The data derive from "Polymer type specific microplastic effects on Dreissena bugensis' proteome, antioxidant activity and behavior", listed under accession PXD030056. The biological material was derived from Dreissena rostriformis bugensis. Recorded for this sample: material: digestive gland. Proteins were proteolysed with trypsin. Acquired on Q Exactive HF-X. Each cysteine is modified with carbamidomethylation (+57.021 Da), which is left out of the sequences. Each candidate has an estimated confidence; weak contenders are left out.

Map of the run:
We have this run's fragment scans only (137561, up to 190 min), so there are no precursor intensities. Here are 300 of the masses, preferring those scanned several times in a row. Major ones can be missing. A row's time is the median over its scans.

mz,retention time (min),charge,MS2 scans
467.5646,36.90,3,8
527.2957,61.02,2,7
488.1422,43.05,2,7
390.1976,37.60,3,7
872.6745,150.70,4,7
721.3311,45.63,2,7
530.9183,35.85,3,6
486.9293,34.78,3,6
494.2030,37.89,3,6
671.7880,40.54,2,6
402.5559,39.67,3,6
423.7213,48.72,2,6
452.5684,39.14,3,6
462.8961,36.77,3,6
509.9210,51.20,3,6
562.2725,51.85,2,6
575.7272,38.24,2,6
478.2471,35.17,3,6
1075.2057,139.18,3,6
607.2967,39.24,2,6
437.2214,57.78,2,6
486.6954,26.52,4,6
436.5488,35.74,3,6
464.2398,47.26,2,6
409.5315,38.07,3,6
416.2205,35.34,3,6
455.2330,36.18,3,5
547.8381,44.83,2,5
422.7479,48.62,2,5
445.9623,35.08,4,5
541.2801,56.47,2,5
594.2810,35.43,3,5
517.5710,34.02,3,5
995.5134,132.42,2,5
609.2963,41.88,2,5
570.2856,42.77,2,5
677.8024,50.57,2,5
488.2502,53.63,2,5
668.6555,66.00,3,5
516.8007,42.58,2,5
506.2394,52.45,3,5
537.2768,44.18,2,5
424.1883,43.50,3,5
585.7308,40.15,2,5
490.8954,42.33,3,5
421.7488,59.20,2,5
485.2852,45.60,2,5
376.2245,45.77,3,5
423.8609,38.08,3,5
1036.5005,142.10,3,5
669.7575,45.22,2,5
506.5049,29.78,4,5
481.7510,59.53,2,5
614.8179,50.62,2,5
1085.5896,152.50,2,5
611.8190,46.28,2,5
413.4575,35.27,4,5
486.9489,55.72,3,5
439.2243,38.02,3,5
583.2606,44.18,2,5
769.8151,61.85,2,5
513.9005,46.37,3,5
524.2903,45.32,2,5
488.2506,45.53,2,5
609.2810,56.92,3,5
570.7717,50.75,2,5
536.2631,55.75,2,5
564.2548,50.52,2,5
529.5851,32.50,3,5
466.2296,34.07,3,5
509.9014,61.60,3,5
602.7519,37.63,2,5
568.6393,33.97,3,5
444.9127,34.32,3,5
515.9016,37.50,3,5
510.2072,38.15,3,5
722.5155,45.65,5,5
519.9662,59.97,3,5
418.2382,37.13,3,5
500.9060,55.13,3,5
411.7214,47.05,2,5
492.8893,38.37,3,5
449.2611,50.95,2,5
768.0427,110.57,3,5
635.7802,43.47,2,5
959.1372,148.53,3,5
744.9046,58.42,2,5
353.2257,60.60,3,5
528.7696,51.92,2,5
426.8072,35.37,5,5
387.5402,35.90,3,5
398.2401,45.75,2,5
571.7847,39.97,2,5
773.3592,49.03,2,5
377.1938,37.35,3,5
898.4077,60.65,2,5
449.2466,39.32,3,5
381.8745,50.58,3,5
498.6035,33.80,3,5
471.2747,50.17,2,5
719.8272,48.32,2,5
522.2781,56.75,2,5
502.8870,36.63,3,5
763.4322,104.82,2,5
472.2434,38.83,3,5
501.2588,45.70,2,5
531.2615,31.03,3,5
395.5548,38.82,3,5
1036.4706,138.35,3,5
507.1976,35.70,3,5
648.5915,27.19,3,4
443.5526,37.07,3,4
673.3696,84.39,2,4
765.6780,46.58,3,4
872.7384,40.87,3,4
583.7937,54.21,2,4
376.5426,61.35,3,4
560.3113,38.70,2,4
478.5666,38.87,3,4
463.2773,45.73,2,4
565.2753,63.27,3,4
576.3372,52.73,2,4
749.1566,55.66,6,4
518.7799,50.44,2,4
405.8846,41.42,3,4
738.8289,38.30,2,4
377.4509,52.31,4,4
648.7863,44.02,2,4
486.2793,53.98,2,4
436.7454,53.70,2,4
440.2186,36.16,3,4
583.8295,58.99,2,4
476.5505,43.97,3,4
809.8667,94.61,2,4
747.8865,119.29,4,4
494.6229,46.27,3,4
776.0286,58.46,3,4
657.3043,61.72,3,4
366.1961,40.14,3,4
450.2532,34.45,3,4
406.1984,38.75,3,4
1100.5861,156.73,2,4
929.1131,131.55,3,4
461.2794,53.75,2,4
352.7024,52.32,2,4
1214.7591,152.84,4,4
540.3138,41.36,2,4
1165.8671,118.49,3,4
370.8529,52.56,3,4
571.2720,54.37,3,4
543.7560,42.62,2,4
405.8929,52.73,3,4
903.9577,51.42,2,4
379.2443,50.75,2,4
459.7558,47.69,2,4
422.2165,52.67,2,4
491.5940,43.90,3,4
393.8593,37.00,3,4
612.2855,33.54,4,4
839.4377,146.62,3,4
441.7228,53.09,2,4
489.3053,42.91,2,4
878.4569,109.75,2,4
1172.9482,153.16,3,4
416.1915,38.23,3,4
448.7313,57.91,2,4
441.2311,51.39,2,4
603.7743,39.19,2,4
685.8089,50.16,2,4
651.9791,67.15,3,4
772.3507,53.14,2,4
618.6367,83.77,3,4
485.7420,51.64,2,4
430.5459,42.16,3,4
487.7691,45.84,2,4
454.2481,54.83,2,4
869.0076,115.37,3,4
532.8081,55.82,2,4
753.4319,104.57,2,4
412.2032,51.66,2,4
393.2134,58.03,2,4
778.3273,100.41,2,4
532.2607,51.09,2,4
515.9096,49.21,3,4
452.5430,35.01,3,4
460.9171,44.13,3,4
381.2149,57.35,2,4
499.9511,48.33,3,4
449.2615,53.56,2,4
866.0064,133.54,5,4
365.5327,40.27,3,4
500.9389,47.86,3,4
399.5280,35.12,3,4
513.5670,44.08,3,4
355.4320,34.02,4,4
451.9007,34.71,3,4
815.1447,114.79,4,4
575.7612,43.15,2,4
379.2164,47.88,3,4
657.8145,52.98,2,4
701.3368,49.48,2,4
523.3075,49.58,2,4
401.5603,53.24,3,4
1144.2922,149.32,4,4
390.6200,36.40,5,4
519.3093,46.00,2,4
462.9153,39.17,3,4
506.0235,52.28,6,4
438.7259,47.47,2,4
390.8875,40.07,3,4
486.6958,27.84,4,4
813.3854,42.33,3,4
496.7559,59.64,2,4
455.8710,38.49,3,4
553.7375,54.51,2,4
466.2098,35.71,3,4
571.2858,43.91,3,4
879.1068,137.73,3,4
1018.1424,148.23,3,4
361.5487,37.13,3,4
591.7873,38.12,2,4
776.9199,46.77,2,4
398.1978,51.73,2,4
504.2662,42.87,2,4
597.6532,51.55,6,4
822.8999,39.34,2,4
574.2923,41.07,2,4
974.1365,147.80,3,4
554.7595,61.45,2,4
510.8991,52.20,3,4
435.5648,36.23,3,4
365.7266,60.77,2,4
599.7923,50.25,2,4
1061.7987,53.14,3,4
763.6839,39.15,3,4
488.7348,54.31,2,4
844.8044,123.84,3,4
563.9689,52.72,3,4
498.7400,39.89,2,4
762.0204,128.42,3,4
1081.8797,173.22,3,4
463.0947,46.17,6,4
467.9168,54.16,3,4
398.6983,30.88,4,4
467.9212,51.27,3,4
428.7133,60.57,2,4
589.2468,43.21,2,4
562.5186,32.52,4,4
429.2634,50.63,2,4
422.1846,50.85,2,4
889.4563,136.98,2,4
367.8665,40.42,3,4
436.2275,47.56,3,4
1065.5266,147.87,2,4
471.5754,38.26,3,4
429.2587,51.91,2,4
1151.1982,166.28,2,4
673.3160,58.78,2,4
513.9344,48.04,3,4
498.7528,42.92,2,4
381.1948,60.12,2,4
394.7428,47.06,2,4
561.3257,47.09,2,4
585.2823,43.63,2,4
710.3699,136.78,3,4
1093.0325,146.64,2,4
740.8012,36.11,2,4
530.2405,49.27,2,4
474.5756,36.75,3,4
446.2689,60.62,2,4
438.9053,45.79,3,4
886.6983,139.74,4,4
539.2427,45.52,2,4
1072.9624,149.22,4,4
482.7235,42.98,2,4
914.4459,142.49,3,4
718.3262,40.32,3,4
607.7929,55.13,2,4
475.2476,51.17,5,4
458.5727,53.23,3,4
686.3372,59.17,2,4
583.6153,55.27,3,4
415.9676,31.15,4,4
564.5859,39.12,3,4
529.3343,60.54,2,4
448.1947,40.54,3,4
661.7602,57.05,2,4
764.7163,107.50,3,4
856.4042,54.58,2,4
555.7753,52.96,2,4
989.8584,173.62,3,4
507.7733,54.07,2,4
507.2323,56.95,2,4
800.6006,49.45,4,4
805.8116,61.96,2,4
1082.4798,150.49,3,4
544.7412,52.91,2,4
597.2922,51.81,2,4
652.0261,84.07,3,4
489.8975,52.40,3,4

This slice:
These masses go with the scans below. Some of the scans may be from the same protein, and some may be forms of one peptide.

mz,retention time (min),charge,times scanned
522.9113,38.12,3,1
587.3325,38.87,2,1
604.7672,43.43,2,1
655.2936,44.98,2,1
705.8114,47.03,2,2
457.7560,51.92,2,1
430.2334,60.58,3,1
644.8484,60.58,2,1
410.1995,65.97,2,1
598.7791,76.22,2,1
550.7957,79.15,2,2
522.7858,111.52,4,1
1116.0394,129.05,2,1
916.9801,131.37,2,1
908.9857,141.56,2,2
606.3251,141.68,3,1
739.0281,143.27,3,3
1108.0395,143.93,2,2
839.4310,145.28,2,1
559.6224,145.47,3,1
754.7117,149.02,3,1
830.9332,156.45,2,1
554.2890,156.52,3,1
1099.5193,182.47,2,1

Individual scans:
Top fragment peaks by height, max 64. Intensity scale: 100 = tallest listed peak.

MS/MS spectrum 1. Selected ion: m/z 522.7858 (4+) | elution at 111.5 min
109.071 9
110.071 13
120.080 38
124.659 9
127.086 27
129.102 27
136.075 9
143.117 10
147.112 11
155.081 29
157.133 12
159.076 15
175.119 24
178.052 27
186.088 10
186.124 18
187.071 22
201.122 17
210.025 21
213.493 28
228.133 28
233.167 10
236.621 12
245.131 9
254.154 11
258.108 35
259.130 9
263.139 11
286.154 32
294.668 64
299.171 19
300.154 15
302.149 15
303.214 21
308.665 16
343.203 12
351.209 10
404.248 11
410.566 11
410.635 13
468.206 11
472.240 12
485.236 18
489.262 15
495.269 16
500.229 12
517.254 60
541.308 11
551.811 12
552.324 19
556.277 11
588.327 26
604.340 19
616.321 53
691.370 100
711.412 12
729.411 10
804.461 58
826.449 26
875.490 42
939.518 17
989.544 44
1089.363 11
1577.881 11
Marked peaks:
ion	m/z
y1	175.12
y2	303.21
y5	604.34
y6	691.37
y7	804.46
y8	875.49
y9	989.54
y9(2+)	495.27
y10(2+)	551.81
b4	517.25
b4(2+)	259.13
b5	616.32
b5(2+)	308.67
b6	729.41
b2-NH3(2+)	120.08
b4-NH3	500.23
b5-CH4SO	552.32
b5-NH3(2+)	300.15
b9-NH3(2+)	485.24
a4	489.26
a5	588.33
AD-CO internal	159.08
NA internal	186.09
AD internal	187.07
IS internal	201.12
LN internal	228.13
ADA internal	258.11
ALN internal	299.17
Suggested sequence: VRM(+15.99)NVLADALNAISTAEKR
Probability: 99%
Competing matches: none in contention
Source protein: 40S ribosomal protein S15a (DPMN_024297, A0A9D4LNM8, Dreissena polymorpha)

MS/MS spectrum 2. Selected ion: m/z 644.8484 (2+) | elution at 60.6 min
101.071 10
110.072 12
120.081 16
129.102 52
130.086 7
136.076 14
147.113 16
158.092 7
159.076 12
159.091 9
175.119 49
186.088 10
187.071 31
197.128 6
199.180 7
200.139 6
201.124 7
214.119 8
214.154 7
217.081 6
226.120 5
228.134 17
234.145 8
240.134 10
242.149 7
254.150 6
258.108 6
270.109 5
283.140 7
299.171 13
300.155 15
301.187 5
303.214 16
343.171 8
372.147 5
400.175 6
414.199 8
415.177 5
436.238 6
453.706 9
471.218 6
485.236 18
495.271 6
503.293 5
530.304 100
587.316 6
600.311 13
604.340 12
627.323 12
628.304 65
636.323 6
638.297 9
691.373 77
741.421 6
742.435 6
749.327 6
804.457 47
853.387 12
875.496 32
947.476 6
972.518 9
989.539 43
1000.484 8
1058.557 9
Against scan 1, this peptide measures about 799.43 Da lighter. Shared peaks include scan 1's y1, y2, y5, y6, y7, y8, y9 and y9(2+).
Marked peaks:
ion	m/z
y1	175.12
y2	303.21
y4	503.29
y5	604.34
y6	691.37
y7	804.46
y8	875.50
y9	989.54
y9(2+)	495.27
b2	187.07
b3	300.16
b4	414.20
b5	485.24
y1-NH3	158.09
y5-NH3	587.32
y9-NH3	972.52
a2	159.08
NA internal	186.09
LN-CO internal	200.14
IS internal	201.12
LN internal	228.13
ALN internal	299.17
Suggested sequence: DALNAISTAEKR
Probability: 99%
Competing matches: none in contention
Source protein: 40S ribosomal protein S15a (DPMN_024297, A0A9D4LNM8, Dreissena polymorpha)

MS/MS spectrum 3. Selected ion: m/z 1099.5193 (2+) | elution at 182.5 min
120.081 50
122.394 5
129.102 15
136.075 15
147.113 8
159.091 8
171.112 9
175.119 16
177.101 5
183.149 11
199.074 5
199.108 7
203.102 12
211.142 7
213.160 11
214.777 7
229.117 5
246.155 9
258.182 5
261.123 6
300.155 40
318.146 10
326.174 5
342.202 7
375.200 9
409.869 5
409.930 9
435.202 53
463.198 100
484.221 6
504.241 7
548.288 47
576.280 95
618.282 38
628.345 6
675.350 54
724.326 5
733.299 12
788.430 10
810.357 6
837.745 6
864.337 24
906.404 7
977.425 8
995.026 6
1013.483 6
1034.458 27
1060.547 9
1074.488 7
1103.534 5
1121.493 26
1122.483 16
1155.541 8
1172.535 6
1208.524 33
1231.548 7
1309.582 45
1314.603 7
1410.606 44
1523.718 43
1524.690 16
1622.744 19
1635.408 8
Marked peaks:
ion	m/z
y1	175.12
y2	246.16
y3	375.20
y4	504.24
y5	618.28
y6	733.30
y7	864.34
y8	977.43
y9	1034.46
y10	1121.49
y11	1208.52
y12	1309.58
y13	1410.61
y14	1523.72
y15	1622.74
b4	463.20
b5	576.28
b6	675.35
b7	788.43
b10-NH3	1060.55
a4	435.20
a5	548.29
GI internal	171.11
TT internal	203.10
LV internal	213.16
imm(F)	120.08
Suggested sequence: (-17.03)-QFGFLVLTTSSGIMDNEEAR
Probability: 99%
Competing matches: none in contention
Source protein: 40S ribosomal protein S15a (DPMN_024297, A0A9D4LNM8, Dreissena polymorpha)

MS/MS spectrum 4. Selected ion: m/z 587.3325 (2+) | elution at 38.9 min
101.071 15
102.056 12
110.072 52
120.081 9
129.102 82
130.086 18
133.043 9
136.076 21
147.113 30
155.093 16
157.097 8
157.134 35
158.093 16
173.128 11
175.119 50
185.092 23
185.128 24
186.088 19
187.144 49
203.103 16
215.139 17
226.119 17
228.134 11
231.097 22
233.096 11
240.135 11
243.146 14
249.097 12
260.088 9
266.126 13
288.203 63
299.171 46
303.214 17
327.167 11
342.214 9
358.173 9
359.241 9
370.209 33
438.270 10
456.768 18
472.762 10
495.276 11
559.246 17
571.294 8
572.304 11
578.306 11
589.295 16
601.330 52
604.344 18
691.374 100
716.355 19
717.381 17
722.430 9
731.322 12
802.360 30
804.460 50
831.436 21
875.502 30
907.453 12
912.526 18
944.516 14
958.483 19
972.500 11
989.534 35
Compared with scan 2, the neutral mass is about 115.03 Da lighter. The peaks in common include scan 2's y1, y2, y5, y6, y7, y8, y9 and y9(2+). Shifted by that mass: scan 2's b3 to 185.13 (b2 here), b4 to 299.17 (b3 here), b5 to 370.21 (b4 here).
Marked peaks:
ion	m/z
y1	175.12
y2	303.21
y5	604.34
y6	691.37
y7	804.46
y8	875.50
y9	989.53
y9(2+)	495.28
b2	185.13
b3	299.17
b4	370.21
y1-NH3	158.09
y9-NH3	972.50
a2	157.13
a4	342.21
imm(E)	102.06
Suggested sequence: ALNAISTAEKR
Probability: 99%
Competing matches: none in contention
Source protein: 40S ribosomal protein S15a (DPMN_024297, A0A9D4LNM8, Dreissena polymorpha)

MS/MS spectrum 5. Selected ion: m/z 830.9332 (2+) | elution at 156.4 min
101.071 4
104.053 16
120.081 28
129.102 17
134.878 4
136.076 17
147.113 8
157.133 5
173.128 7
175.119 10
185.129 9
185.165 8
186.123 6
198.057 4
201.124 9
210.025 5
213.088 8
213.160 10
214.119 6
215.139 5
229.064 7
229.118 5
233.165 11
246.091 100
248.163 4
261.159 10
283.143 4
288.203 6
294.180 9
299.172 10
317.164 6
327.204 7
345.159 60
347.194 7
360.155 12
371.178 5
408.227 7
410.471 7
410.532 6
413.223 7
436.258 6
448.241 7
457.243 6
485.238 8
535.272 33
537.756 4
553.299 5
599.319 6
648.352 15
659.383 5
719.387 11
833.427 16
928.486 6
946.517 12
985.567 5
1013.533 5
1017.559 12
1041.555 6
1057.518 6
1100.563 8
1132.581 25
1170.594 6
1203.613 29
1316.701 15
Marked peaks:
ion	m/z
y1	147.11
y3	347.19
y4	448.24
y5	535.27
y6	648.35
y7	719.39
y8	833.43
y9	946.52
y10	1017.56
y11	1132.58
y12	1203.61
y13	1316.70
b2	246.09
b3	345.16
y1-H2O	129.10
b2-NH3	229.06
a3	317.16
LA-CO internal	157.13
IS-CO internal	173.13
LA internal	185.13
VL-CO internal	185.17
NV-CO internal	186.12
IS internal	201.12
VL internal	213.16
NV internal	214.12
ALN internal	299.17
NVL internal	327.20
imm(M)	104.05
Suggested sequence: MNVLADALNAISTAEK
Probability: 99%
Competing matches: none in contention
Source protein: 40S ribosomal protein S15a (DPMN_024297, A0A9D4LNM8, Dreissena polymorpha)

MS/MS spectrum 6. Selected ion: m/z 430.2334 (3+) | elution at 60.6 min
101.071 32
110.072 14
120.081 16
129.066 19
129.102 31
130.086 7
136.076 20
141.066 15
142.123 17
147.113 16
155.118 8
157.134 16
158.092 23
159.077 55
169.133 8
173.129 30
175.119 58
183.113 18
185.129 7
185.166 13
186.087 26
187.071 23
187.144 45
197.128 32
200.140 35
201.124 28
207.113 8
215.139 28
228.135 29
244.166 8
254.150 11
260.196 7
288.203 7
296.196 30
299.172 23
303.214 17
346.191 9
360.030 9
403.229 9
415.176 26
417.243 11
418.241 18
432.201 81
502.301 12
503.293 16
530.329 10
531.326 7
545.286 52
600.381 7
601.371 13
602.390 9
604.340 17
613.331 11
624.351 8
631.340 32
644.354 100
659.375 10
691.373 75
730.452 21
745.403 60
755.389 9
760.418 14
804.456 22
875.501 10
The same neutral mass as scan 2, in a different charge state and at about the same time. Shared peaks include that scan's b2, y1, y2, y4, y5, y6, y7 and y8.
Marked peaks:
ion	m/z
y1	175.12
y2	303.21
y4	503.29
y5	604.34
y6	691.37
y6(2+)	346.19
y7	804.46
y8	875.50
b2	187.07
y1-NH3	158.09
a2	159.08
ALN internal	299.17
Suggested sequence: DALNAISTAEKR
Probability: 99%
Competing matches: none in contention
Source protein: 40S ribosomal protein S15a (DPMN_024297, A0A9D4LNM8, Dreissena polymorpha)

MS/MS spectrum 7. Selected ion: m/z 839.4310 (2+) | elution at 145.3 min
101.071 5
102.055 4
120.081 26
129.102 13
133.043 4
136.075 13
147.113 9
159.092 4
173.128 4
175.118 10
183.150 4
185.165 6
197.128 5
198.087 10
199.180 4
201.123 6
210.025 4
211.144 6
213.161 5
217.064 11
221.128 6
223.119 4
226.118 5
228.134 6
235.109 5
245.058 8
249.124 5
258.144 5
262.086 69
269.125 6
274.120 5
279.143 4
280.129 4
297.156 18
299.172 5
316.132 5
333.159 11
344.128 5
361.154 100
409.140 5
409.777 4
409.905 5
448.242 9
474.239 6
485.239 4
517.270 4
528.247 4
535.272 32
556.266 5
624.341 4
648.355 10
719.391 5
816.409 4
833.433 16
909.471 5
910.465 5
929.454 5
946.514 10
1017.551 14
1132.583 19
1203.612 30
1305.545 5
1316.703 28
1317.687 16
Marked peaks:
ion	m/z
y1	147.11
y4	448.24
y5	535.27
y6	648.36
y7	719.39
y8	833.43
y9	946.51
y10	1017.55
y11	1132.58
y12	1203.61
y13	1316.70
b2	262.09
b3	361.15
b4	474.24
y1-H2O	129.10
y2-H2O	258.14
y8-NH3	816.41
b2-CH4SO	198.09
b2-NH3	245.06
b3-CH4SO	297.16
b3-NH3	344.13
b5-NH3	528.25
a3	333.16
IS-CO internal	173.13
VL-CO internal	185.17
IS internal	201.12
VL internal	213.16
LN internal	228.13
ALN internal	299.17
imm(E)	102.06
Suggested sequence: M(+15.99)NVLADALNAISTAEK with an M+1 precursor
Probability: 99%
Competing matches: none in contention
Source protein: 40S ribosomal protein S15a (DPMN_024297, A0A9D4LNM8, Dreissena polymorpha)

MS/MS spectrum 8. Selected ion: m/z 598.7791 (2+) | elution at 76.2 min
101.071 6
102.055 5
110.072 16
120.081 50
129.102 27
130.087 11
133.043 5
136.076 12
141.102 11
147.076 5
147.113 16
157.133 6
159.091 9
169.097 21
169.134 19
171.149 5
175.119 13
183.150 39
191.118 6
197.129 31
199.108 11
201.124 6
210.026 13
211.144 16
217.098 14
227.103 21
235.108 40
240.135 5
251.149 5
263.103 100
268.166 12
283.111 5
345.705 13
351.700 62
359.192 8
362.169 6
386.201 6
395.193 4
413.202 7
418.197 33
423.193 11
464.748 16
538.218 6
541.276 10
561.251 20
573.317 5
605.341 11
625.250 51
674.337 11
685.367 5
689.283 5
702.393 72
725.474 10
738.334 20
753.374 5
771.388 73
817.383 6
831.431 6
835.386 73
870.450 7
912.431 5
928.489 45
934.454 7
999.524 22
Marked peaks:
ion	m/z
y1	147.11
y3	423.19
y4	538.22
y5	625.25
y6	738.33
y7	835.39
y7(2+)	418.20
y8	934.45
b2	263.10
b3	362.17
y1-H2O	129.10
y1-NH3	130.09
y3-CH4SO	359.19
y5-CH4SO	561.25
y6-CH4SO	674.34
y7-CH4SO	771.39
y7-H2O	817.38
y7-CH4SO(2+)	386.20
a2	235.11
PISD internal	413.20
PISDM(+15.99)E internal	689.28
imm(E)	102.06
imm(F)	120.08
Suggested sequence: FDVPISDM(+15.99)EK
Probability: 99%
Competing matches: none in contention
Source protein: 40S ribosomal protein S15a (DPMN_024297, A0A9D4LNM8, Dreissena polymorpha)

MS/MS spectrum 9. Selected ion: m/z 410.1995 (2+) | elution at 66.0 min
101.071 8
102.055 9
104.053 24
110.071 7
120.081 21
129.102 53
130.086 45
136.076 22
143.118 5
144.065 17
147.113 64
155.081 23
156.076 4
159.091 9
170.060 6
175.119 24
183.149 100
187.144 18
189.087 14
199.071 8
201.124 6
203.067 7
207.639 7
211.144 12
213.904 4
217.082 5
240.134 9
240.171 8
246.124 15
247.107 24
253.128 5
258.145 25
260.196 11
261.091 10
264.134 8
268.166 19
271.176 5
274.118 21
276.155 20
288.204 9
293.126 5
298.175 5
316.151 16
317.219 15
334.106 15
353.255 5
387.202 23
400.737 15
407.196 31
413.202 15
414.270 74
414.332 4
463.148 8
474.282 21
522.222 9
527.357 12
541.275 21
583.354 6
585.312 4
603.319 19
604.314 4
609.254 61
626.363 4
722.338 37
Marked peaks:
ion	m/z
y1	147.11
y2	276.16
y3	407.20
y4	522.22
y5	609.25
y6	722.34
b2	211.14
b3	298.18
b4	413.20
y1-H2O	129.10
y1-NH3	130.09
y2-H2O	258.15
a2	183.15
ISD internal	316.15
SDM internal	334.11
SDME internal	463.15
imm(E)	102.06
imm(M)	104.05
Suggested sequence: PISDMEK
Probability: 99%
Competing matches: none in contention
Source protein: 40S ribosomal protein S15a (DPMN_024297, A0A9D4LNM8, Dreissena polymorpha)

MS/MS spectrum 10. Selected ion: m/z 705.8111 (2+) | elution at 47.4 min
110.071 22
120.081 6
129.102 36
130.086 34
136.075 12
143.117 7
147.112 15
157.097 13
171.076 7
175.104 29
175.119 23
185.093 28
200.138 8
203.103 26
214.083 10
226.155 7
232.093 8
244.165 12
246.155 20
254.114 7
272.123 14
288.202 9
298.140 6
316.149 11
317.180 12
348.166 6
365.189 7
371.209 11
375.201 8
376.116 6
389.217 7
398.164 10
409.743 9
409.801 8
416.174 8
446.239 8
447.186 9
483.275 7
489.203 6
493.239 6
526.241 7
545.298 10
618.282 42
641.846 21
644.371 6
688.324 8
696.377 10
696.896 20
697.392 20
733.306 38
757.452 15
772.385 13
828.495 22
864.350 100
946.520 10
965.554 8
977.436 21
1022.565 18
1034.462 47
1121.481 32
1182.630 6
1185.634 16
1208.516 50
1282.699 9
Relative to scan 3, this peptide measures about 787.42 Da lighter. The peaks in common include that scan's y3, y5, y6, y7, y8, y9, y10 and y11.
Marked peaks:
ion	m/z
y1	175.12
y2	246.16
y3	375.20
y5	618.28
y6	733.31
y7	864.35
y8	977.44
y9	1034.46
y10	1121.48
y11	1208.52
b2	203.10
b2-H2O	185.09
b3-H2O	272.12
b5-H2O	416.17
SSG-H2O internal	214.08
SSG internal	232.09
Suggested sequence: TTSSGIMDNEEAR
Probability: 99%
Competing matches: none in contention
Source protein: 40S ribosomal protein S15a (DPMN_024297, A0A9D4LNM8, Dreissena polymorpha)

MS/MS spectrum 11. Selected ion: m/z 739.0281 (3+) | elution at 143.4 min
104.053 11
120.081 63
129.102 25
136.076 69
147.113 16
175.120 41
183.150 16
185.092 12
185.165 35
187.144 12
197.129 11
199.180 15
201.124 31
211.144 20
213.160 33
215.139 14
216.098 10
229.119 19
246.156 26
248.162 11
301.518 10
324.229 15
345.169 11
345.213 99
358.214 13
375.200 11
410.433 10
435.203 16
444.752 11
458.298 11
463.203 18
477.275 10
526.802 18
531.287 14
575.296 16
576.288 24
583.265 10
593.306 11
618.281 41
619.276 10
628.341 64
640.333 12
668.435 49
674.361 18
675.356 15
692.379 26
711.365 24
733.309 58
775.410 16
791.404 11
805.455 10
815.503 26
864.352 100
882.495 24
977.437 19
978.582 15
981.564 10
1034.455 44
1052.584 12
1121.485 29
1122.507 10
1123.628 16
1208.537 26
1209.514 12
Against scan 3, the neutral mass is about 17.04 Da heavier. The peaks in common include scan 3's y3, y5, y6, y7, y8, y9, y10 and y11. Moved by the same mass: scan 3's b5 to 593.31, b6 to 692.38, b7 to 805.46.
Marked peaks:
ion	m/z
y1	175.12
y2	246.16
y3	375.20
y5	618.28
y6	733.31
y7	864.35
y8	977.44
y9	1034.46
y10	1121.49
y11	1208.54
b5	593.31
b6	692.38
b7	805.46
b4-NH3	463.20
b5-H2O	575.30
b5-NH3	576.29
b6-H2O	674.36
b6-NH3	675.36
LV-CO internal	185.17
LT-CO internal	187.14
LT-H2O internal	197.13
LV internal	213.16
LT internal	215.14
imm(M)	104.05
imm(F)	120.08
Suggested sequence: QFGFLVLTTSSGIMDNEEAR
Probability: 99%
Competing matches: none in contention
Source protein: 40S ribosomal protein S15a (DPMN_024297, A0A9D4LNM8, Dreissena polymorpha)

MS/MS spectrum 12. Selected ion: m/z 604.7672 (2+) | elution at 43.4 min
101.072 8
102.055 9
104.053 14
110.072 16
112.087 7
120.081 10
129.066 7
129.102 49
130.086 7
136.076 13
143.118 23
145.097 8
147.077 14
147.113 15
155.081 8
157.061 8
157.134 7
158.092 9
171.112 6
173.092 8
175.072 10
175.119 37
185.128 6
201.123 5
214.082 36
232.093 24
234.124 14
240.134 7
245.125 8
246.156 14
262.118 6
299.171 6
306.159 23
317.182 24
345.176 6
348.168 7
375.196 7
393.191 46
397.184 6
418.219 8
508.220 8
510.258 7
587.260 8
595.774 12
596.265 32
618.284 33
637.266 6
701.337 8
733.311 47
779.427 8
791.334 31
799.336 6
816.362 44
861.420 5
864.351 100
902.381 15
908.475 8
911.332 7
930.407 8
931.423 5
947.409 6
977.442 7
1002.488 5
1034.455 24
Compared with scan 10, this peptide measures about 202.09 Da lighter. The peaks in common include scan 10's y1, y2, y3, y5, y6, y7, y8 and y9.
Marked peaks:
ion	m/z
y1	175.12
y2	246.16
y3	375.20
y5	618.28
y6	733.31
y7	864.35
y8	977.44
y9	1034.46
b2	175.07
b3	232.09
b4	345.18
y1-NH3	158.09
b2-H2O	157.06
b3-H2O	214.08
a2	147.08
a4	317.18
imm(E)	102.06
imm(M)	104.05
imm(R-NH3)	112.09
Suggested sequence: SSGIMDNEEAR
Probability: 99%
Competing matches: none in contention
Source protein: 40S ribosomal protein S15a (DPMN_024297, A0A9D4LNM8, Dreissena polymorpha)

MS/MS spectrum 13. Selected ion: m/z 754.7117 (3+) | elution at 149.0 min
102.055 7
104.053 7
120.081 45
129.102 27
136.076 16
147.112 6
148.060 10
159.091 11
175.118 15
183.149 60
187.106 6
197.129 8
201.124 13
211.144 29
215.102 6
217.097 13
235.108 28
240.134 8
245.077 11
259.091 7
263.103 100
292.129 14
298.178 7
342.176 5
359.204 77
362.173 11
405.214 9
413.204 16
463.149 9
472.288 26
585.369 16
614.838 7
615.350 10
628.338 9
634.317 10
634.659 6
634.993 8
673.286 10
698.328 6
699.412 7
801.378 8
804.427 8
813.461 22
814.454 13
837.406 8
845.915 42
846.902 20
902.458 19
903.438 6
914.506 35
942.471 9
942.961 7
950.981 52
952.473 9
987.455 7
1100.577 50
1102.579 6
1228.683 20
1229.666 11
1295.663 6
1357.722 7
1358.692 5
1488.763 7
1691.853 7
Relative to scan 8, the neutral mass is about 1065.57 Da heavier. The peaks in common include scan 8's b2 and b3. Shifted by that mass, divided by the ion's charge: scan 8's y3 to 1488.76 (y12 here), y7(2+) to 950.98 (y16(2+) here).
Marked peaks:
ion	m/z
y1	175.12
y3	359.20
y4	472.29
y5	585.37
y6	699.41
y7	813.46
y8	914.51
y9	1100.58
y10	1228.68
y10(2+)	614.84
y11	1357.72
y12	1488.76
y14(2+)	845.92
y15(2+)	902.46
y16(2+)	950.98
b2	263.10
b3	362.17
b16(2+)	952.47
y3-NH3	342.18
y14-NH3(2+)	837.41
y16-NH3(2+)	942.47
a2	235.11
PI-CO internal	183.15
DV-CO internal	187.11
VP internal	197.13
IS internal	201.12
PI internal	211.14
DV internal	215.10
PIS internal	298.18
PISD internal	413.20
SDME internal	463.15
PISDME internal	673.29
imm(E)	102.06
imm(M)	104.05
imm(F)	120.08
imm(W)	159.09
Suggested sequence: FDVPISDMEKWTNNLLPSR
Probability: 99%
Competing matches: none in contention
Source protein: 40S ribosomal protein S15a (DPMN_024297, A0A9D4LNM8, Dreissena polymorpha)

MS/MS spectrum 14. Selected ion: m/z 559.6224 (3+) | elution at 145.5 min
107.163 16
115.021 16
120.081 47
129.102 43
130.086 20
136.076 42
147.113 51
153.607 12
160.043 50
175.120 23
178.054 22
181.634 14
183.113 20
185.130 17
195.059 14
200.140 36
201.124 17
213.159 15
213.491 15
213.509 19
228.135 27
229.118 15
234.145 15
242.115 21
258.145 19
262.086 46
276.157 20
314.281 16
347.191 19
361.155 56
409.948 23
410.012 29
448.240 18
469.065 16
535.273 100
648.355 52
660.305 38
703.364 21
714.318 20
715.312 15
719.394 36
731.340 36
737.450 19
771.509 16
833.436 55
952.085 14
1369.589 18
Compared with scan 5, this peptide measures about 15.99 Da heavier. The peaks in common include that scan's y1, y3, y4, y5, y6, y7 and y8. Shifted by that mass: that scan's b2 to 262.09, b3 to 361.16.
Marked peaks:
ion	m/z
y1	147.11
y2	276.16
y3	347.19
y4	448.24
y5	535.27
y6	648.36
y7	719.39
y8	833.44
b2	262.09
b3	361.16
b6	660.31
b7	731.34
y1-H2O	129.10
y1-NH3	130.09
y2-H2O	258.15
b7-NH3	714.32
IS-H2O internal	183.11
LA internal	185.13
LN-CO internal	200.14
IS internal	201.12
VL internal	213.16
LN internal	228.14
Suggested sequence: M(+15.99)NVLADALNAISTAEK
Probability: 99%
Competing matches: none in contention
Source protein: 40S ribosomal protein S15a (DPMN_024297, A0A9D4LNM8, Dreissena polymorpha)

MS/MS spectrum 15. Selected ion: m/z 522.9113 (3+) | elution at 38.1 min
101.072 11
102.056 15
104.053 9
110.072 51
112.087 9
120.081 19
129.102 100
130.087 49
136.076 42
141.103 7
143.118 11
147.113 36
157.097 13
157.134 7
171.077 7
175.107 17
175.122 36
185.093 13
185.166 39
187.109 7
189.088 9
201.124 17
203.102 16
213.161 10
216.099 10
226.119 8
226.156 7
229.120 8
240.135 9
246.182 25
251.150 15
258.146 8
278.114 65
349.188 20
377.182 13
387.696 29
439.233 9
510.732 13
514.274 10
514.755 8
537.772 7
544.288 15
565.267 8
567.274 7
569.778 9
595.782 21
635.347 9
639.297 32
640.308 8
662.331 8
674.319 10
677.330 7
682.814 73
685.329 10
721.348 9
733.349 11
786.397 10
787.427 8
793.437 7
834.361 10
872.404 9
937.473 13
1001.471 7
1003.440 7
Marked peaks:
ion	m/z
y1	175.12
y6(2+)	387.70
y8(2+)	510.73
y9(2+)	567.27
y10(2+)	595.78
y11(2+)	639.30
y12(2+)	682.81
y13(2+)	733.35
b2	203.10
y4-NH3	514.27
y8-NH3	1003.44
b2-H2O	185.09
a2	175.11
SGI-H2O internal	240.14
SGI internal	258.15
imm(E)	102.06
imm(M)	104.05
imm(R-NH3)	112.09
Suggested sequence: TTSSGIMDNEEARR
Probability: 99%
Competing matches: none in contention
Source protein: 40S ribosomal protein S15a (DPMN_024297, A0A9D4LNM8, Dreissena polymorpha)

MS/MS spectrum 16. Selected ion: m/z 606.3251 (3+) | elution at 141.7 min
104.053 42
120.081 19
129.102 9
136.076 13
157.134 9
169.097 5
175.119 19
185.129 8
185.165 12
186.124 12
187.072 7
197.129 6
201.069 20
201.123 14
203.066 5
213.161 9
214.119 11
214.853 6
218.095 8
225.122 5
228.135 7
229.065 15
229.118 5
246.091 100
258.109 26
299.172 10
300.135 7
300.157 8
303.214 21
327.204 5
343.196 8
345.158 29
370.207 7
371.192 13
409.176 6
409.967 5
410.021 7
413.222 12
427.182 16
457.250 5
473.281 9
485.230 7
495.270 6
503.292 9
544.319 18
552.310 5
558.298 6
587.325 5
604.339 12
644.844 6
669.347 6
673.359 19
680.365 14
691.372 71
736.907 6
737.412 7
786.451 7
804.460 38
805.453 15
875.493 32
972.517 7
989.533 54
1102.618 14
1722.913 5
Against scan 5, this peptide measures about 156.10 Da heavier. Recurring here: that scan's b2 and b3. Moved by the same mass: that scan's y1 to 303.21 (y2 here), y3 to 503.29 (y4 here), y4 to 604.34 (y5 here), y5 to 691.37 (y6 here), y6 to 804.46 (y7 here).
Marked peaks:
ion	m/z
y1	175.12
y2	303.21
y4	503.29
y5	604.34
y6	691.37
y7	804.46
y8	875.49
y9	989.53
y9(2+)	495.27
y10	1102.62
y11(2+)	587.33
y12(2+)	644.84
y13(2+)	680.37
y14(2+)	736.91
y15(2+)	786.45
b2	246.09
b3	345.16
y6-H2O	673.36
y9-NH3	972.52
b2-NH3	229.07
a2	218.10
LA-CO internal	157.13
LA internal	185.13
VL-CO internal	185.17
NV-CO internal	186.12
AD internal	187.07
IS internal	201.12
VL internal	213.16
NV internal	214.12
LN internal	228.14
ADA internal	258.11
ALN internal	299.17
LAD internal	300.16
NVL internal	327.20
ALNA internal	370.21
LADA internal	371.19
imm(M)	104.05
y14(2+) iso1	737.41
Suggested sequence: MNVLADALNAISTAEKR
Probability: 99%
Competing matches: none in contention
Source protein: 40S ribosomal protein S15a (DPMN_024297, A0A9D4LNM8, Dreissena polymorpha)

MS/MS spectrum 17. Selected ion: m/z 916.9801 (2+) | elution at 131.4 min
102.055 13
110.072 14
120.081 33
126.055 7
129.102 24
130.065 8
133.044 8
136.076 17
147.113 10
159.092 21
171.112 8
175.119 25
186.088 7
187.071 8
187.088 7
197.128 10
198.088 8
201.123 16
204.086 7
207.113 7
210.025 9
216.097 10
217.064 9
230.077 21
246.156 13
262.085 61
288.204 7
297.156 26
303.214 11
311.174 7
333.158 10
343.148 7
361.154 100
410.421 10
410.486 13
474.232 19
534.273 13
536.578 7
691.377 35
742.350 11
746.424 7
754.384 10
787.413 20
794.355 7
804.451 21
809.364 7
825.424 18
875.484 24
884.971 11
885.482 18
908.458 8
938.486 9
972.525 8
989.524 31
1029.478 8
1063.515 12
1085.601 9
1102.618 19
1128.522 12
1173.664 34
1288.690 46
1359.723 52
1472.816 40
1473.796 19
Relative to scan 16, the neutral mass is about 15.99 Da heavier. Shared peaks include that scan's y1, y2, y6, y7, y8, y9 and y10. Moved by the same mass: scan 16's b2 to 262.09, b3 to 361.15.
Marked peaks:
ion	m/z
y1	175.12
y2	303.21
y6	691.38
y7	804.45
y8	875.48
y9	989.52
y10	1102.62
y11	1173.66
y12	1288.69
y13	1359.72
y14	1472.82
b2	262.09
b3	361.15
b4	474.23
y9-NH3	972.53
y10-NH3	1085.60
b2-CH4SO	198.09
b3-CH4SO	297.16
b3-H2O	343.15
a3	333.16
prec-NH3(2+)	908.46
NA internal	186.09
AD internal	187.07
IS internal	201.12
imm(E)	102.06
Suggested sequence: M(+15.99)NVLADALNAISTAEKR
Probability: 99%
Competing matches: none in contention
Source protein: 40S ribosomal protein S15a (DPMN_024297, A0A9D4LNM8, Dreissena polymorpha)

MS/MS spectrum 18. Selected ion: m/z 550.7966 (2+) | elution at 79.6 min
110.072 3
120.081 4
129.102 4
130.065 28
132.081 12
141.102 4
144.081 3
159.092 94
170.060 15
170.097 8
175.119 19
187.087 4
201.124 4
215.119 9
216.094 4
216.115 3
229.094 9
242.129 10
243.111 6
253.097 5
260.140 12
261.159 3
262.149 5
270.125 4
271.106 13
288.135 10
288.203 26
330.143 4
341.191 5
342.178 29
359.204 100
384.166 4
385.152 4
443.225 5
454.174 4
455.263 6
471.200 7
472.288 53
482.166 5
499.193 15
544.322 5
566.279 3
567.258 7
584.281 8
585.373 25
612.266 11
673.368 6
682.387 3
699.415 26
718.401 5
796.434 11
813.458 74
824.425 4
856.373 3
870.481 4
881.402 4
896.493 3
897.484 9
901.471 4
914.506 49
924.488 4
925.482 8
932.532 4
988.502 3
Compared with scan 13, this peptide measures about 1161.53 Da lighter. The peaks in common include scan 13's y1, y3, y4, y5, y6, y7 and y8.
Marked peaks:
ion	m/z
y1	175.12
y2	262.15
y3	359.20
y4	472.29
y5	585.37
y6	699.42
y7	813.46
y8	914.51
b2	288.14
y3-H2O	341.19
y3-NH3	342.18
y4-NH3	455.26
y6-NH3	682.39
y7-NH3	796.43
y8-H2O	896.49
y8-NH3	897.48
b2-H2O	270.13
b3-H2O	384.17
b3-NH3	385.15
b4-NH3	499.19
a2	260.14
NN internal	229.09
TNN internal	330.14
TNNL internal	443.23
imm(W)	159.09
Suggested sequence: WTNNLLPSR
Probability: 99%
Competing matches: none in contention
Source protein: 40S ribosomal protein S15a (DPMN_024297, A0A9D4LNM8, Dreissena polymorpha)

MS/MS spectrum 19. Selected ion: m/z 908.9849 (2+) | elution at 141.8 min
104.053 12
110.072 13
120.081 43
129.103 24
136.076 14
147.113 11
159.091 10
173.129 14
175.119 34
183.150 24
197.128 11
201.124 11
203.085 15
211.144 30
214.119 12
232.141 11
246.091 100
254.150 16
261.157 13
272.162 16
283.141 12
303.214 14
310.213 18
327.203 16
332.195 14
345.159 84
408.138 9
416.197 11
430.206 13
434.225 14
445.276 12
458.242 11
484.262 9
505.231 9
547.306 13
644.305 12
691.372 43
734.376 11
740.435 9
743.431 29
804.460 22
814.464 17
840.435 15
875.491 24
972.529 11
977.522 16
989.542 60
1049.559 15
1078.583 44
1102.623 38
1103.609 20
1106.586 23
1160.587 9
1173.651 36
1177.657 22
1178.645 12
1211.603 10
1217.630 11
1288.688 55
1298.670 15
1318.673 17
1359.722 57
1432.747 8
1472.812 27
Same neutral mass as scan 16, in a different charge state and at about the same time. The peaks in common include that scan's b3, y1, y2, y6, y7, y8, y9 and y10.
Marked peaks:
ion	m/z
y1	175.12
y2	303.21
y6	691.37
y7	804.46
y8	875.49
y9	989.54
y10	1102.62
y11	1173.65
y12	1288.69
y13	1359.72
y14	1472.81
b2	246.09
b3	345.16
b4	458.24
b6	644.31
IS-CO internal	173.13
IS internal	201.12
NV internal	214.12
AIS-H2O internal	254.15
AIS internal	272.16
NVL internal	327.20
imm(M)	104.05
Suggested sequence: MNVLADALNAISTAEKR
Probability: 99%
Competing matches: none in contention
Source protein: 40S ribosomal protein S15a (DPMN_024297, A0A9D4LNM8, Dreissena polymorpha)

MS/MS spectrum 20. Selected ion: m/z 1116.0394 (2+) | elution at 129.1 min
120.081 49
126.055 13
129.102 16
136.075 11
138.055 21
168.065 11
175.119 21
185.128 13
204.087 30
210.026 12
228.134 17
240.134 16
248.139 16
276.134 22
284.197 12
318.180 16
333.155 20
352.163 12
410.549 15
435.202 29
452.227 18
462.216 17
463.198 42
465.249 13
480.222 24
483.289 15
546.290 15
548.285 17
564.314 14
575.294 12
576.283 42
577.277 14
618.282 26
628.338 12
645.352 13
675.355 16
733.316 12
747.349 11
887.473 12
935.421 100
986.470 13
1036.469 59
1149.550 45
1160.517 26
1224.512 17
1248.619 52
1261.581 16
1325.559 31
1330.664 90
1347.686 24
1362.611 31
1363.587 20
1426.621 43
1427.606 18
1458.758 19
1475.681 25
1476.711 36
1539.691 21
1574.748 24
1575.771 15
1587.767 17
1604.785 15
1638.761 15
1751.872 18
Against scan 11, the neutral mass is about 16.00 Da heavier. Recurring here: scan 11's y1, y5 and y6. Moved by the same mass: scan 11's y11 to 1224.51.
Marked peaks:
ion	m/z
y1	175.12
y5	618.28
y6	733.32
y11	1224.51
y12	1325.56
y13	1426.62
y14	1539.69
y15	1638.76
b2	276.13
b3	333.16
b4	480.22
y11-CH4SO	1160.52
y13-CH4SO	1362.61
b4-H2O	462.22
b4-NH3	463.20
b5-H2O	575.29
b5-NH3	576.28
b6-NH3	675.36
a2	248.14
a4	452.23
GFL internal	318.18
FGF internal	352.16
FGFL internal	465.25
imm(F)	120.08
Suggested sequence: QFGFLVLTTSSGIM(+15.99)DNEEAR
Probability: 99%
Competing matches: none in contention
Source protein: 40S ribosomal protein S15a (DPMN_024297, A0A9D4LNM8, Dreissena polymorpha)

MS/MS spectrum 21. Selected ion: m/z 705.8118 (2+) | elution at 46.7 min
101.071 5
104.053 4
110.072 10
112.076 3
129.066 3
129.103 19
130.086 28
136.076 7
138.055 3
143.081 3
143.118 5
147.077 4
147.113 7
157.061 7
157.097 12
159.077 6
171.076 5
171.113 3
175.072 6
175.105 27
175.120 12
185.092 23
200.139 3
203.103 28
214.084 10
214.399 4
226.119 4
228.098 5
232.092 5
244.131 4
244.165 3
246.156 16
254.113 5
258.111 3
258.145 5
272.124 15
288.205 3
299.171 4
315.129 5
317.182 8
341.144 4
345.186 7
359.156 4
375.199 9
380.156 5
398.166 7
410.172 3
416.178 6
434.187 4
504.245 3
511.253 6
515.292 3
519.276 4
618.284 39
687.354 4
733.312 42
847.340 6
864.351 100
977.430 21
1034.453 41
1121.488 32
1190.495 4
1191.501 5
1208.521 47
Same precursor as scan 10. Shared peaks include scan 10's y3, y5, y6, y7, y8, y9, y10 and y11.
Marked peaks:
ion	m/z
y1	175.12
y2	246.16
y3	375.20
y4	504.25
y5	618.28
y6	733.31
y7	864.35
y8	977.43
y9	1034.45
y10	1121.49
y11	1208.52
b2	203.10
b5	434.19
y11-NH3	1191.50
b2-H2O	185.09
b3-H2O	272.12
b4-H2O	359.16
b5-H2O	416.18
a2	175.11
GI-CO internal	143.12
SS-CO internal	147.08
SS-H2O internal	157.06
GI internal	171.11
SS internal	175.07
SSG-H2O internal	214.08
SSG internal	232.09
SGI internal	258.15
imm(M)	104.05
Suggested sequence: TTSSGIMDNEEAR
Probability: 99%
Competing matches: none in contention
Source protein: 40S ribosomal protein S15a (DPMN_024297, A0A9D4LNM8, Dreissena polymorpha)

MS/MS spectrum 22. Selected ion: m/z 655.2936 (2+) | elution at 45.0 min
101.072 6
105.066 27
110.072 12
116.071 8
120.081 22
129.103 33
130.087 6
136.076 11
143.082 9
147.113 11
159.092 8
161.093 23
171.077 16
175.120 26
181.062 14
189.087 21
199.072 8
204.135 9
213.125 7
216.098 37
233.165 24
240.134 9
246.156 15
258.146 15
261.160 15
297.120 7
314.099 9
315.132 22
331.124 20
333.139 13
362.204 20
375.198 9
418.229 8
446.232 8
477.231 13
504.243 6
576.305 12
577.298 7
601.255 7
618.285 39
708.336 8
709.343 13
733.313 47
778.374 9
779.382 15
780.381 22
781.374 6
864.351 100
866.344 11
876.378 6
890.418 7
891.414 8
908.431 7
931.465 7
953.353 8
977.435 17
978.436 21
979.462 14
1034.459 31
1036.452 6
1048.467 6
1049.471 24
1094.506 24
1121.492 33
Against scan 10, the neutral mass is about 101.04 Da lighter. Shared peaks include scan 10's y2, y3, y5, y6, y7, y8, y9 and y10.
Marked peaks:
ion	m/z
y1	175.12
y2	246.16
y3	375.20
y4	504.24
y5	618.29
y6	733.31
y7	864.35
y8	977.44
y9	1034.46
y10	1121.49
b2	189.09
b4	333.14
y5-NH3	601.26
b2-H2O	171.08
b4-H2O	315.13
a2	161.09
SGI-H2O internal	240.13
SGI internal	258.15
Suggested sequence: TSSGIMDNEEAR
Probability: 90%
Competing matches: none in contention
Source protein: 40S ribosomal protein S15a (DPMN_024297, A0A9D4LNM8, Dreissena polymorpha)

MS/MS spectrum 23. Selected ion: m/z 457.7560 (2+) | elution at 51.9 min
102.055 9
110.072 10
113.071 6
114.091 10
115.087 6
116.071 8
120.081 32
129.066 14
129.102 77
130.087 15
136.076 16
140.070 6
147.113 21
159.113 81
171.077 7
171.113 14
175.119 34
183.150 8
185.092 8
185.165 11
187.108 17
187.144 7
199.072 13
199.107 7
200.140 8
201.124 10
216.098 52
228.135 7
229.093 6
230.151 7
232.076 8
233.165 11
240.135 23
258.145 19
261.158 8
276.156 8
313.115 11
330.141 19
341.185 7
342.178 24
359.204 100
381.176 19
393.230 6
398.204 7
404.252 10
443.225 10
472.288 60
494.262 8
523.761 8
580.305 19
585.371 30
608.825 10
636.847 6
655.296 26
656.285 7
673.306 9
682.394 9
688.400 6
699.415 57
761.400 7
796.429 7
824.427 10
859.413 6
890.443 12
Against scan 18, the neutral mass is about 186.08 Da lighter. The peaks in common include scan 18's y1, y3, y4, y5 and y6.
Marked peaks:
ion	m/z
y1	175.12
y3	359.20
y4	472.29
y5	585.37
y6	699.42
b2	216.10
b3	330.14
b4	443.23
y3-NH3	342.18
y4-NH3(2+)	228.14
y6-NH3	682.39
y7-NH3	796.43
b2-NH3	199.07
b3-NH3	313.12
Suggested sequence: TNNLLPSR
Probability: 99%
Competing matches: none in contention
Source protein: 40S ribosomal protein S15a (DPMN_024297, A0A9D4LNM8, Dreissena polymorpha)

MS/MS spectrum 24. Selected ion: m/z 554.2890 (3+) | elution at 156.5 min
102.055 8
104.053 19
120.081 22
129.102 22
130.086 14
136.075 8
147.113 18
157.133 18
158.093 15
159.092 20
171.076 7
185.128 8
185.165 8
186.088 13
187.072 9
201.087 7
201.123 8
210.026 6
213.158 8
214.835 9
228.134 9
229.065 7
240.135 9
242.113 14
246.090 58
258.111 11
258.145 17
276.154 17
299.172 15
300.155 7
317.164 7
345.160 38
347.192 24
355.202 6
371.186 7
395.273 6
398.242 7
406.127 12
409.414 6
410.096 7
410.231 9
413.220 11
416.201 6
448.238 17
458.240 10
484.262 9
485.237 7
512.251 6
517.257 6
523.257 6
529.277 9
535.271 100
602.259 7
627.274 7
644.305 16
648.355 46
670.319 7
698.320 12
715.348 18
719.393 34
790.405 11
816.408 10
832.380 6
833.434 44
The same neutral mass as scan 5, in a different charge state and at about the same time. Recurring here: that scan's b3, y1, y3, y4, y5, y6, y7 and y8.
Marked peaks:
ion	m/z
y1	147.11
y2	276.15
y3	347.19
y4	448.24
y5	535.27
y6	648.36
y7	719.39
y8	833.43
b2	246.09
b3	345.16
b4	458.24
b5	529.28
b6	644.31
b7	715.35
y1-H2O	129.10
y1-NH3	130.09
y2-H2O	258.15
y5-H2O	517.26
y8-NH3	816.41
b2-NH3	229.07
b5-NH3	512.25
b6-NH3	627.27
b7-NH3	698.32
a3	317.16
LA-CO internal	157.13
NA-CO internal	158.09
LA internal	185.13
VL-CO internal	185.17
NA internal	186.09
AD internal	187.07
AE internal	201.09
IS internal	201.12
VL internal	213.16
LN internal	228.13
ALN internal	299.17
LAD internal	300.16
NVLA internal	398.24
imm(E)	102.06
imm(M)	104.05
Suggested sequence: MNVLADALNAISTAEK
Probability: 99%
Competing matches: none in contention
Source protein: 40S ribosomal protein S15a (DPMN_024297, A0A9D4LNM8, Dreissena polymorpha)

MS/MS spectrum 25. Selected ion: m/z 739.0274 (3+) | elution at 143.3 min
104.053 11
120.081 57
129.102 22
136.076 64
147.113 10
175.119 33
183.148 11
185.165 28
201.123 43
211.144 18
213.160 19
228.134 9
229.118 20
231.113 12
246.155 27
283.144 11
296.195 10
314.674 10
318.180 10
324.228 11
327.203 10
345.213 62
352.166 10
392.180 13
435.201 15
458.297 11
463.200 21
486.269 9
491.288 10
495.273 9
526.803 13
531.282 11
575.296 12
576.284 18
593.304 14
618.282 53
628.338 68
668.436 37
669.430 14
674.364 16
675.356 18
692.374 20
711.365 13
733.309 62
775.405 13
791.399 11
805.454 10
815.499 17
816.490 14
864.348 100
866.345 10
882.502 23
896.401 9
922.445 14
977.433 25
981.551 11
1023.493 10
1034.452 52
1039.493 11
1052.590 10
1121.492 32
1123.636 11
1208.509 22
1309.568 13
Same precursor as scan 11 and at about the same time. The peaks in common include that scan's y1, y2, y5, y6, y7, y8, y9 and y10.
Marked peaks:
ion	m/z
y1	175.12
y2	246.16
y5	618.28
y6	733.31
y7	864.35
y8	977.43
y9	1034.45
y10	1121.49
y11	1208.51
y12	1309.57
b5	593.30
b6	692.37
b7	805.45
b4-NH3	463.20
b5-H2O	575.30
b5-NH3	576.28
b6-H2O	674.36
b6-NH3	675.36
LV-CO internal	185.17
LV internal	213.16
GFL internal	318.18
FGF internal	352.17
imm(M)	104.05
imm(F)	120.08
Suggested sequence: QFGFLVLTTSSGIMDNEEAR
Probability: 99%
Competing matches: none in contention
Source protein: 40S ribosomal protein S15a (DPMN_024297, A0A9D4LNM8, Dreissena polymorpha)

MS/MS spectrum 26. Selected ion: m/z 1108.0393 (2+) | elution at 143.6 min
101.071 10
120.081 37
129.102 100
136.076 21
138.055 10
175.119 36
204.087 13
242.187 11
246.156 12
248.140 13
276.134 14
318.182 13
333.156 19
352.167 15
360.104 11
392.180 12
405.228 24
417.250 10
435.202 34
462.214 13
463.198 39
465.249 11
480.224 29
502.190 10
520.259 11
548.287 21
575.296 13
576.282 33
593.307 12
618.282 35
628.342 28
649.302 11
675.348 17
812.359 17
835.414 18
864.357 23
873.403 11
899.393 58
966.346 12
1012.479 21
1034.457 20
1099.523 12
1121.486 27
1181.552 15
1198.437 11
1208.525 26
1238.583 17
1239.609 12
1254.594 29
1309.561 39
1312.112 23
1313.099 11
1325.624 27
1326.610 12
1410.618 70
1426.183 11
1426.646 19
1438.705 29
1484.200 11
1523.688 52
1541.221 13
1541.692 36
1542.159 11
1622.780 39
Same neutral mass as scan 11, at another charge and at about the same time. Shared peaks include that scan's b5, y1, y2, y5, y7, y9, y10 and y11.
Marked peaks:
ion	m/z
y1	175.12
y2	246.16
y5	618.28
y7	864.36
y9	1034.46
y10	1121.49
y11	1208.53
y12	1309.56
y13	1410.62
y14	1523.69
y15	1622.78
b2	276.13
b3	333.16
b4	480.22
b5	593.31
b4-H2O	462.21
b4-NH3	463.20
b5-H2O	575.30
b5-NH3	576.28
b6-NH3	675.35
a1	101.07
a2	248.14
prec-NH3(2+)	1099.52
GFL internal	318.18
FGF internal	352.17
GFLV internal	417.25
FGFL internal	465.25
imm(F)	120.08
Suggested sequence: QFGFLVLTTSSGIMDNEEAR
Probability: 99%
Competing matches: none in contention
Source protein: 40S ribosomal protein S15a (DPMN_024297, A0A9D4LNM8, Dreissena polymorpha)
Further peaks fit a co-eluting peptide: LKDDEVDELLREVDINGDNQISYEDMVR (3+), giving b2 242.19, y3 405.23, y5 649.30, y6 812.36, y7 899.39, y8 1012.48

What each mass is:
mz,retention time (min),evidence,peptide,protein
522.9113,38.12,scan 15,TTSSGIMDNEEARR,40S ribosomal protein S15a (A0A9D4LNM8)
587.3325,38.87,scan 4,ALNAISTAEKR,40S ribosomal protein S15a (A0A9D4LNM8)
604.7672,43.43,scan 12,SSGIMDNEEAR,40S ribosomal protein S15a (A0A9D4LNM8)
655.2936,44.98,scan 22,TSSGIMDNEEAR,40S ribosomal protein S15a (A0A9D4LNM8)
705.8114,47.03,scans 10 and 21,TTSSGIMDNEEAR,40S ribosomal protein S15a (A0A9D4LNM8)
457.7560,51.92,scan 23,TNNLLPSR,40S ribosomal protein S15a (A0A9D4LNM8)
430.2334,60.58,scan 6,DALNAISTAEKR,40S ribosomal protein S15a (A0A9D4LNM8)
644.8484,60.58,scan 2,DALNAISTAEKR,40S ribosomal protein S15a (A0A9D4LNM8)
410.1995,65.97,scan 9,PISDMEK,40S ribosomal protein S15a (A0A9D4LNM8)
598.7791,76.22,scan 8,FDVPISDM(+15.99)EK,40S ribosomal protein S15a (A0A9D4LNM8)
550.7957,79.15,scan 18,WTNNLLPSR,40S ribosomal protein S15a (A0A9D4LNM8)
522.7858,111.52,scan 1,VRM(+15.99)NVLADALNAISTAEKR,40S ribosomal protein S15a (A0A9D4LNM8)
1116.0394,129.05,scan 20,QFGFLVLTTSSGIM(+15.99)DNEEAR,40S ribosomal protein S15a (A0A9D4LNM8)
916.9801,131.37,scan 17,M(+15.99)NVLADALNAISTAEKR,40S ribosomal protein S15a (A0A9D4LNM8)
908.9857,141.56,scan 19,MNVLADALNAISTAEKR,40S ribosomal protein S15a (A0A9D4LNM8)
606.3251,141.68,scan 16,MNVLADALNAISTAEKR,40S ribosomal protein S15a (A0A9D4LNM8)
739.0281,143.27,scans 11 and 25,QFGFLVLTTSSGIMDNEEAR,40S ribosomal protein S15a (A0A9D4LNM8)
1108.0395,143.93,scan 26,QFGFLVLTTSSGIMDNEEAR,40S ribosomal protein S15a (A0A9D4LNM8)
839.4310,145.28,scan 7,M(+15.99)NVLADALNAISTAEK with an M+1 precursor,40S ribosomal protein S15a (A0A9D4LNM8)
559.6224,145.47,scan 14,M(+15.99)NVLADALNAISTAEK,40S ribosomal protein S15a (A0A9D4LNM8)
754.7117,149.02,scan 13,FDVPISDMEKWTNNLLPSR,40S ribosomal protein S15a (A0A9D4LNM8)
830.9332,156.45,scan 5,MNVLADALNAISTAEK,40S ribosomal protein S15a (A0A9D4LNM8)
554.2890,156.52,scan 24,MNVLADALNAISTAEK,40S ribosomal protein S15a (A0A9D4LNM8)
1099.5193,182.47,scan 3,(-17.03)-QFGFLVLTTSSGIMDNEEAR,40S ribosomal protein S15a (A0A9D4LNM8)

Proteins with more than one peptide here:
- Scans 1, 2, 3, 4, 5, 6, 7, 8, 9, 10, 11, 12, 13, 14, 15, 16, 17, 18, 19, 20, 21, 22, 23, 24, 25 and 26: 15 peptides of 40S ribosomal protein S15a (DPMN_024297, A0A9D4LNM8, Dreissena polymorpha). These scans cover residues 2-20 and 79-118 of its 130 residues.